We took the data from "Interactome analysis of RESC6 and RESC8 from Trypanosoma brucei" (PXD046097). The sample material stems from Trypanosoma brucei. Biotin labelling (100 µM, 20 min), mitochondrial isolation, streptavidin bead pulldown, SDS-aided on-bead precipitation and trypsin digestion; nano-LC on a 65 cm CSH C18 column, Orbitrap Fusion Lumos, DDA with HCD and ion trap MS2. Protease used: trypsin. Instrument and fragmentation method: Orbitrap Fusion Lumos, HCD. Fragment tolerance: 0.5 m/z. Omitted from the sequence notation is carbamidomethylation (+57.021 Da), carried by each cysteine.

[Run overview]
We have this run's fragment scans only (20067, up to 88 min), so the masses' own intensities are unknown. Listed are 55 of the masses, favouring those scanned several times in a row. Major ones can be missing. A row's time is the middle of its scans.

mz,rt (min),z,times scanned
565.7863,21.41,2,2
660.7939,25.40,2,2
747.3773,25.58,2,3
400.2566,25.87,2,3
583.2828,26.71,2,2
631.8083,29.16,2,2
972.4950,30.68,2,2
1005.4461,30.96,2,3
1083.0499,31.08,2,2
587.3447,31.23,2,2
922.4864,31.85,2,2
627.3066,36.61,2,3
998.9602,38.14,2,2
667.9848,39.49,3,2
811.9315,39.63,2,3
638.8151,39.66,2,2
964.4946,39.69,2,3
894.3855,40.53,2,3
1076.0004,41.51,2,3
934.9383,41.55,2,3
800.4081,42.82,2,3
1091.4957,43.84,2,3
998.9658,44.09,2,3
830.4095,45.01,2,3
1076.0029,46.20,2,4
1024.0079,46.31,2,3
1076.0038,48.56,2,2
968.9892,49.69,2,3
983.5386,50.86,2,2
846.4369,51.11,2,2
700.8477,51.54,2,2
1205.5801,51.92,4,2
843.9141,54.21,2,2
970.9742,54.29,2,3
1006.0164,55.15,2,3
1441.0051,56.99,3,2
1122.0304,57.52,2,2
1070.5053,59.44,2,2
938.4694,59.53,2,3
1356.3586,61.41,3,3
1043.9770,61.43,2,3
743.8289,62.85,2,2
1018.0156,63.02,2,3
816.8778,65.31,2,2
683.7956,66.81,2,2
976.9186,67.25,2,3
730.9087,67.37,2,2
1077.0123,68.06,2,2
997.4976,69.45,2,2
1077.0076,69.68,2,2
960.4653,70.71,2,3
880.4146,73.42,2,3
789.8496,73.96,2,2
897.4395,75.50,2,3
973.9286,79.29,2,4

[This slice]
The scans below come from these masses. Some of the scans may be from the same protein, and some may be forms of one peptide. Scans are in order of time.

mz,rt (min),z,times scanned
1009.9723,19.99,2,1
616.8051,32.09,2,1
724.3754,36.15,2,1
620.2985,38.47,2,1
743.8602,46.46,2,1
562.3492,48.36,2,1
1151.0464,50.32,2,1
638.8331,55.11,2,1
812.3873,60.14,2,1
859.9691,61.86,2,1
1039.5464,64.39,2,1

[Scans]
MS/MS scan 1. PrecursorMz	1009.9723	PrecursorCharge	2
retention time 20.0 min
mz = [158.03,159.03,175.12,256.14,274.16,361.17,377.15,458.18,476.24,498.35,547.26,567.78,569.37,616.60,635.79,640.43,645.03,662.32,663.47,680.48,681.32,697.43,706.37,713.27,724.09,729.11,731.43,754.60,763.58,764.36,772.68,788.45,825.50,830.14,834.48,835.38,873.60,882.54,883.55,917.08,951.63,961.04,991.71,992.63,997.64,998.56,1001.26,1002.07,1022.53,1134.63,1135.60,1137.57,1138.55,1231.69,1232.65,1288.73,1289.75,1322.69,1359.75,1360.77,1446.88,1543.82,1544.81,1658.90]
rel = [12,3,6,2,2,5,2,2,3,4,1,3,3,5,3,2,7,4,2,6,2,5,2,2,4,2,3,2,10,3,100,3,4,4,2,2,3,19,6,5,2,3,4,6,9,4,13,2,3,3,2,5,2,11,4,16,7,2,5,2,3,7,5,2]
Candidates, best first:
1. VSSSDPSAGPHDGGAGAAHSVR [firm]
Protein: Uncharacterized protein (Tb05.1P6.770, Q57ZP7)
Peak labels:
175.12 y1
498.35 y4
569.37 y5
640.43 y6
697.43 y7
825.50 y9
882.54 y10
997.64 y11
1134.63 y12
567.78 y12++
1231.69 y13
616.60 y13++
1288.73 y14
645.03 y14++
1359.75 y15
1446.88 y16
724.09 y16++
1543.82 y17
772.68 y17++
917.08 y20++
476.24 b5
731.43 b8
788.45 b9
1022.53 b11
1137.57 b12
1322.69 b15
158.03 y1-NH3
763.58 y17-H2O++
951.63 y21-H2O++
713.27 b8-H2O
1001.26 precursor-H2O++
883.55 y10 iso1
998.56 y11 iso1
1135.60 y12 iso1
1138.55 b12 iso1
1232.65 y13 iso1
1289.75 y14 iso1
1360.77 y15 iso1
1544.81 y17 iso1

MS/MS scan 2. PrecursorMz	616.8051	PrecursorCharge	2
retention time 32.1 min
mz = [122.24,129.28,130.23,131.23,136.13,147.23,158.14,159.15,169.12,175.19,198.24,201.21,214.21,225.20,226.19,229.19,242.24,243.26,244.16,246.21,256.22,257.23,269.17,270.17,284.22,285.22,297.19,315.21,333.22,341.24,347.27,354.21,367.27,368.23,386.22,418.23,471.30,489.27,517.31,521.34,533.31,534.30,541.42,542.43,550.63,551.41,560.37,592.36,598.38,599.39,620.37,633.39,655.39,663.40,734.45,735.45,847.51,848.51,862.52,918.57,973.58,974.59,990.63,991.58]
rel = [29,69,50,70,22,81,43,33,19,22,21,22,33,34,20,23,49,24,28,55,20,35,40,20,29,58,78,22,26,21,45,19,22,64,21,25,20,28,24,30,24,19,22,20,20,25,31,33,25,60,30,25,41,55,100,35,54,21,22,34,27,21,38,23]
Candidates, best first:
1. EGGAALAAACDVK [firm]
Protein: Uncharacterized protein (Tb05.1P6.770, Q57ZP7)
Peak labels:
147.23 y1
246.21 y2
521.34 y4
592.36 y5
663.40 y6
734.45 y7
847.51 y8
918.57 y9
244.16 b3
315.21 b4
386.22 b5
129.28 y1-H2O
229.19 y2-NH3
169.12 b2-H2O
297.19 b4-H2O
471.30 a6
735.45 y7 iso1
848.51 y8 iso1

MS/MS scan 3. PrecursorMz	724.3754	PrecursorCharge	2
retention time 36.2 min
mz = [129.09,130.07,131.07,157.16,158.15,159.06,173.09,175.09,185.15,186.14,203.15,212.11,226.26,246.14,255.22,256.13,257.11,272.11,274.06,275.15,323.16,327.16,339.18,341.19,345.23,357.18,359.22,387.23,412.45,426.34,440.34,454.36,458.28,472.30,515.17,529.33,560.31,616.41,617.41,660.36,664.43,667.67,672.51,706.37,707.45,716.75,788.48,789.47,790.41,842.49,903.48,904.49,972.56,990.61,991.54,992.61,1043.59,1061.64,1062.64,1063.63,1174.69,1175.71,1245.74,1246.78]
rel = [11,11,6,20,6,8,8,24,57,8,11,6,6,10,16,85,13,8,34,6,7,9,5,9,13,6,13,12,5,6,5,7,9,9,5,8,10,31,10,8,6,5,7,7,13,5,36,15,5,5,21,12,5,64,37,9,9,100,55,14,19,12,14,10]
Candidates, best first:
1. TTAIASDGDSALVAR [firm]
Protein: Uncharacterized protein (Tb05.1P6.770, Q57ZP7)
Peak labels:
345.23 y3
529.33 y5
616.41 y6
788.48 y8
903.48 y9
990.61 y10
1061.64 y11
1174.69 y12
1245.74 y13
203.15 b2
274.06 b3
387.23 b4
660.36 b7
157.16 y1-H2O
327.16 y3-H2O
1043.59 y11-H2O
185.15 b2-H2O
256.13 b3-H2O
359.22 a4
175.09 y1 or a2
246.14 y2 or a3
458.28 b5 or y4
617.41 y6 iso1
789.47 y8 iso1
904.49 y9 iso1
991.54 y10 iso1
1062.64 y11 iso1
1175.71 y12 iso1
1246.78 y13 iso1

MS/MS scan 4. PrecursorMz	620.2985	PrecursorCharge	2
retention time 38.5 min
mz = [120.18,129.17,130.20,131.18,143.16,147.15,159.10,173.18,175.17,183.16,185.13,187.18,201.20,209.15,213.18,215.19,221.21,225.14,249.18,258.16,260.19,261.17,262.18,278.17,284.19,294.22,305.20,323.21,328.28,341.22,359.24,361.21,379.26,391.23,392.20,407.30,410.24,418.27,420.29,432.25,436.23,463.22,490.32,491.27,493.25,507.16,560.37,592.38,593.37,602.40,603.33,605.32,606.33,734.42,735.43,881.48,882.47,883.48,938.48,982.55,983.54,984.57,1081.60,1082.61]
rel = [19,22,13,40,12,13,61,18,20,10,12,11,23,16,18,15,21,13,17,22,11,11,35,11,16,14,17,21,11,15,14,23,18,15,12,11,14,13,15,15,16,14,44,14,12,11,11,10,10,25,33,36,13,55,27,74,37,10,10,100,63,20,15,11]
Candidates, best first:
1. SAVTFEDVESR [firm]
Protein: Uncharacterized protein (Tb05.1P6.770, Q57ZP7)
Peak labels:
175.17 y1
262.18 y2
391.23 y3
490.32 y4
605.32 y5
734.42 y6
881.48 y7
982.55 y8
1081.60 y9
159.10 b2
258.16 b3
359.24 b4
341.22 b4-H2O
131.18 a2
120.18 immonium F
491.27 y4 iso1
606.33 y5 iso1
735.43 y6 iso1
882.47 y7 iso1
983.54 y8 iso1
1082.61 y9 iso1

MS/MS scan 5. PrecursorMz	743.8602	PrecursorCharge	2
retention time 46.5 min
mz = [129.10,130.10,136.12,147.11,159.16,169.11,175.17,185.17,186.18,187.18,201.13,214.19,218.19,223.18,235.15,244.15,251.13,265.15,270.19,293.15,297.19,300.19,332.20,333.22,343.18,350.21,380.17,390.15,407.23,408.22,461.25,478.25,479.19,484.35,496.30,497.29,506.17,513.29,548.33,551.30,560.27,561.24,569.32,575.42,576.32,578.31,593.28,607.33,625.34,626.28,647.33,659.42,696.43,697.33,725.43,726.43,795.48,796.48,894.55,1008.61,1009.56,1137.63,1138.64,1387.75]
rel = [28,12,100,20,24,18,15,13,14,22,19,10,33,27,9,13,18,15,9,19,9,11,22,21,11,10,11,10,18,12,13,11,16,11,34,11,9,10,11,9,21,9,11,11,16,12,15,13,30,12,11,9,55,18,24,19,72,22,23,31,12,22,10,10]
Candidates, best first:
1. VSYENVVAEYDAK [firm]
Protein: Uncharacterized protein (Tb09.211.0890, Q38E67)
Peak labels:
147.11 y1
218.19 y2
333.22 y3
496.30 y4
625.34 y5
696.43 y6
795.48 y7
894.55 y8
1008.61 y9
1137.63 y10
569.32 y10++
1387.75 y12
187.18 b2
350.21 b3
479.19 b4
593.28 b5
129.10 y1-H2O
478.25 y4-H2O
607.33 y5-H2O
169.11 b2-H2O
332.20 b3-H2O
461.25 b4-H2O
576.32 b5-NH3
159.16 a2
136.12 immonium Y
497.29 y4 iso1
626.28 y5 iso1
697.33 y6 iso1
796.48 y7 iso1
1009.56 y9 iso1
1138.64 y10 iso1

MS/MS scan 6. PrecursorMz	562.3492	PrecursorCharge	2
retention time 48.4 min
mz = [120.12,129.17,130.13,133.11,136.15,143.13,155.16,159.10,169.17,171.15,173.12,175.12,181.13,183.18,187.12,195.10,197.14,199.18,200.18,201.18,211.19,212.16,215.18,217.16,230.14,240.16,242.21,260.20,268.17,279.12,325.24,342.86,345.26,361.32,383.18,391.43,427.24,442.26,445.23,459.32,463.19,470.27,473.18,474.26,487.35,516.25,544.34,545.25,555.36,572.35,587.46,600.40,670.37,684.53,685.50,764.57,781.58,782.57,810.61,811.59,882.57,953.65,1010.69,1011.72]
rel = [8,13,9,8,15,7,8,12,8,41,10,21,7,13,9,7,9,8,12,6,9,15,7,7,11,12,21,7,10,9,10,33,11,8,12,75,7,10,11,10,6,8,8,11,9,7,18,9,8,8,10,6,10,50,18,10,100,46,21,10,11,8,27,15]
Candidates, best first:
1. IGATPPLLVSR [firm]
Protein: Uncharacterized protein (Tb05.1P6.770, Q57ZP7)
Peak labels:
175.12 y1
361.32 y3
474.26 y4
587.46 y5
684.53 y6
342.86 y6++
781.58 y7
391.43 y7++
882.57 y8
953.65 y9
1010.69 y10
171.15 b2
242.21 b3
325.24 b4-H2O
143.13 a2
685.50 y6 iso1
782.57 y7 iso1
1011.72 y10 iso1

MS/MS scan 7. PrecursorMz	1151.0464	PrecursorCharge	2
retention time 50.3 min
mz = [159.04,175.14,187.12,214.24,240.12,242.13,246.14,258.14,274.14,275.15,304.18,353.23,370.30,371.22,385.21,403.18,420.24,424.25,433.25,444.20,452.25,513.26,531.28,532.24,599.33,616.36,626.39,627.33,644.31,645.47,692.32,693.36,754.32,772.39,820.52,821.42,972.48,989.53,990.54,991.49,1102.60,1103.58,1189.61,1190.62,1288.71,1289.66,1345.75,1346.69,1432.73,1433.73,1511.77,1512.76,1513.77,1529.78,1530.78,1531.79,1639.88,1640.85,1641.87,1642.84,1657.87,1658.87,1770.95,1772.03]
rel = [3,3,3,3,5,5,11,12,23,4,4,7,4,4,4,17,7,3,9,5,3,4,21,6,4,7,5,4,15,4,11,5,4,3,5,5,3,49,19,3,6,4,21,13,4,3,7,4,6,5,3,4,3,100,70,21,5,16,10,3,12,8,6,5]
Candidates, best first:
1. SWEQIQPSGVSLPAEGSDEER [firm]
Protein: Uncharacterized protein (Tb05.1P6.770, Q57ZP7)
Peak labels:
175.14 y1
304.18 y2
433.25 y3
692.32 y6
821.42 y7
989.53 y9
1102.60 y10
1189.61 y11
1288.71 y12
1345.75 y13
1432.73 y14
1529.78 y15
1657.87 y16
1770.95 y17
274.14 b2
403.18 b3
531.28 b4
644.31 b5
772.39 b6
972.48 y9-NH3
1511.77 y15-H2O
1512.76 y15-NH3
1639.88 y16-H2O
1640.85 y16-NH3
820.52 y16-H2O++
385.21 b3-H2O
513.26 b4-H2O
626.39 b5-H2O
754.32 b6-H2O
246.14 a2
616.36 a5
159.04 immonium W
532.24 b4 iso1
645.47 b5 iso1
693.36 y6 iso1
990.54 y9 iso1
1103.58 y10 iso1
1190.62 y11 iso1
1289.66 y12 iso1
1346.69 y13 iso1
1433.73 y14 iso1
1513.77 y15-NH3 iso1
1530.78 y15 iso1
1641.87 y16-NH3 iso1
1658.87 y16 iso1
1772.03 y17 iso1

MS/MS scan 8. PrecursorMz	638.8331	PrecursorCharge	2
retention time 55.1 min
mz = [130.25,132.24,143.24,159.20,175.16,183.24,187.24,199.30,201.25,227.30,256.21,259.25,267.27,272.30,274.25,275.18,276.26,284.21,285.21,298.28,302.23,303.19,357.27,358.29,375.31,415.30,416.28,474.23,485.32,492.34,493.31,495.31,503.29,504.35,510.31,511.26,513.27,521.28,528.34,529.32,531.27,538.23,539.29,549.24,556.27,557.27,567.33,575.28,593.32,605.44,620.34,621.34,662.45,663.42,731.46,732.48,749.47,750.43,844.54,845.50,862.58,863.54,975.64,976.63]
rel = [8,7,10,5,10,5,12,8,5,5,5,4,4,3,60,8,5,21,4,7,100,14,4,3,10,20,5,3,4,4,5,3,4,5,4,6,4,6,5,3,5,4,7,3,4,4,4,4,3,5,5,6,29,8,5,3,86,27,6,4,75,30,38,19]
Candidates, best first:
1. DWLLSGTEVTR [firm]
Protein: Uncharacterized protein (Tb05.1P6.770, Q57ZP7)
Peak labels:
175.16 y1
276.26 y2
375.31 y3
504.35 y4
605.44 y5
662.45 y6
749.47 y7
862.58 y8
975.64 y9
302.23 b2
415.30 b3
528.34 b4
259.25 y2-NH3
357.27 y3-H2O
731.46 y7-H2O
844.54 y8-H2O
284.21 b2-H2O
510.31 b4-H2O
274.25 a2
159.20 immonium W
416.28 b3 iso1
663.42 y6 iso1
750.43 y7 iso1
863.54 y8 iso1
976.63 y9 iso1

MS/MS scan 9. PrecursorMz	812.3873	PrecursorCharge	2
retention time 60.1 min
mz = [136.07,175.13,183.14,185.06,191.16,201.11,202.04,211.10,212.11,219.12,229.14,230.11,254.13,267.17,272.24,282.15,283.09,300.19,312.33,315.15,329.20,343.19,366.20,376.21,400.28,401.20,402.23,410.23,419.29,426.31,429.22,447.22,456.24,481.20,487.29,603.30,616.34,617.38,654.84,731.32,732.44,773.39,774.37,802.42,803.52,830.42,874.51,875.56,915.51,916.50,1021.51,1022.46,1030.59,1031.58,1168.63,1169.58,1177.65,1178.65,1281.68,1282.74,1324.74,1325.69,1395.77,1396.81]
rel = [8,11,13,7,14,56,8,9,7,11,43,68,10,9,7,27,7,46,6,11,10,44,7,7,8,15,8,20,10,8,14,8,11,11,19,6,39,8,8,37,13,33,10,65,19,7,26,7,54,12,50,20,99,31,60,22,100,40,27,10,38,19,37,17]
Candidates, best first:
1. EVAFFDLADESAGPR [firm]
Protein: Uncharacterized protein (Tb05.1P6.770, Q57ZP7)
Peak labels:
175.13 y1
329.20 y3
400.28 y4
487.29 y5
616.34 y6
731.32 y7
366.20 y7++
802.42 y8
915.51 y9
1030.59 y10
1177.65 y11
1324.74 y12
1395.77 y13
229.14 b2
300.19 b3
447.22 b4
254.13 y2-H2O
312.33 y3-NH3
211.10 b2-H2O
282.15 b3-H2O
429.22 b4-H2O
201.11 a2
419.29 a4
617.38 y6 iso1
732.44 y7 iso1
916.50 y9 iso1
1031.58 y10 iso1
1178.65 y11 iso1
1325.69 y12 iso1
1396.81 y13 iso1

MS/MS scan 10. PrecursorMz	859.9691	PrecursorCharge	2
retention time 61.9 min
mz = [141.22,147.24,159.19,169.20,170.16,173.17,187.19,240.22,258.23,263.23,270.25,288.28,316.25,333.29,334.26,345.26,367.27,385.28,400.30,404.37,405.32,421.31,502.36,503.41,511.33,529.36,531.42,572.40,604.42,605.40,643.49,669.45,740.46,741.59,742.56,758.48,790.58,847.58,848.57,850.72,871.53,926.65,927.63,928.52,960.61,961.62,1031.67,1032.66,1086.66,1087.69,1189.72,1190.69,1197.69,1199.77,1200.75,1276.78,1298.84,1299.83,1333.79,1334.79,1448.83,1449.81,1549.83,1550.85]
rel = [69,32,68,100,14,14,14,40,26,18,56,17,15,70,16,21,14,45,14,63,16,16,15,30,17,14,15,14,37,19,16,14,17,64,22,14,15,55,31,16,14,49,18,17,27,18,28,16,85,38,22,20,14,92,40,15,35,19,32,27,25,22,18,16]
Candidates, best first:
1. GTVYVLCGQPLSVLGR [firm]
Protein: Uncharacterized protein (Tb05.1P6.770, Q57ZP7)
Peak labels:
345.26 y3
531.42 y5
741.59 y7
926.65 y9
1086.66 y10
1199.77 y11
1298.84 y12
159.19 b2
258.23 b3
421.31 b4
141.22 b2-H2O
240.22 b3-H2O
502.36 b5-H2O
960.61 b9-H2O
742.56 y7 iso1
927.63 y9 iso1
961.62 b9-H2O iso1
1087.69 y10 iso1
1200.75 y11 iso1
1299.83 y12 iso1

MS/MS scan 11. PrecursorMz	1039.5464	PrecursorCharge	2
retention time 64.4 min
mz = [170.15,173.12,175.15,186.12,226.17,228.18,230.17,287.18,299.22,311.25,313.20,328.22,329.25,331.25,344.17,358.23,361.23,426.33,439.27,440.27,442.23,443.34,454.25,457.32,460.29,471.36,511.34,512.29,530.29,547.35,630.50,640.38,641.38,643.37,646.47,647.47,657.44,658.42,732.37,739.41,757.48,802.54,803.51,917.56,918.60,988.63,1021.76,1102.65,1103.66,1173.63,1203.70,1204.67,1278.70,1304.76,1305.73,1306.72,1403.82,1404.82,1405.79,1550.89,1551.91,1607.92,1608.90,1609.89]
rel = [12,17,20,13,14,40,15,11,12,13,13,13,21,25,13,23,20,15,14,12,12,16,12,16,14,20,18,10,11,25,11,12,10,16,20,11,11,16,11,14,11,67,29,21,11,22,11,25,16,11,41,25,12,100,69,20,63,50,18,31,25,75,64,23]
Candidates, best first:
1. ATANLGFVTTNADGVVSVWR [firm]
Protein: Uncharacterized protein (Tb05.1P6.770, Q57ZP7)
Peak labels:
175.15 y1
361.23 y2
460.29 y3
547.35 y4
646.47 y5
802.54 y7
917.56 y8
988.63 y9
1102.65 y10
1203.70 y11
1304.76 y12
1403.82 y13
1550.89 y14
1607.92 y15
173.12 b2
358.23 b4
471.36 b5
344.17 y2-NH3
530.29 y4-NH3
226.17 b3-H2O
454.25 b5-NH3
511.34 b6-NH3
657.44 b7-H2O
658.42 b7-NH3
757.48 b8-NH3
443.34 a5 or y3-NH3
803.51 y7 iso1
918.60 y8 iso1
1103.66 y10 iso1
1204.67 y11 iso1
1305.73 y12 iso1
1404.82 y13 iso1
1551.91 y14 iso1
1608.90 y15 iso1

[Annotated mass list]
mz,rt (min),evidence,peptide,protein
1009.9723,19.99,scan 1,VSSSDPSAGPHDGGAGAAHSVR,Tb05.1P6.770
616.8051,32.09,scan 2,EGGAALAAACDVK,Tb05.1P6.770
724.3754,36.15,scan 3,TTAIASDGDSALVAR,Tb05.1P6.770
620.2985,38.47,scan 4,SAVTFEDVESR,Tb05.1P6.770
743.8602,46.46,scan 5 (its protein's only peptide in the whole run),VSYENVVAEYDAK,Uncharacterized protein (Q38E67) (rests on one peptide)
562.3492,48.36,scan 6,IGATPPLLVSR,Tb05.1P6.770
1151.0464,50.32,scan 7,SWEQIQPSGVSLPAEGSDEER,Tb05.1P6.770
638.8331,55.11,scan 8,DWLLSGTEVTR,Tb05.1P6.770
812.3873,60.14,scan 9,EVAFFDLADESAGPR,Tb05.1P6.770
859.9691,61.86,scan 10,GTVYVLCGQPLSVLGR,Tb05.1P6.770
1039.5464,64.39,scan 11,ATANLGFVTTNADGVVSVWR,Tb05.1P6.770

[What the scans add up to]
- Scans 1, 2, 3, 4, 6, 7, 8, 9, 10 and 11: 10 peptides of Uncharacterized protein (Tb05.1P6.770, Q57ZP7). These scans cover residues 66-80, 85-95, 129-150, 206-226, 231-250, 282-292, 311-321, 332-346 and 383-411 of its 467 residues.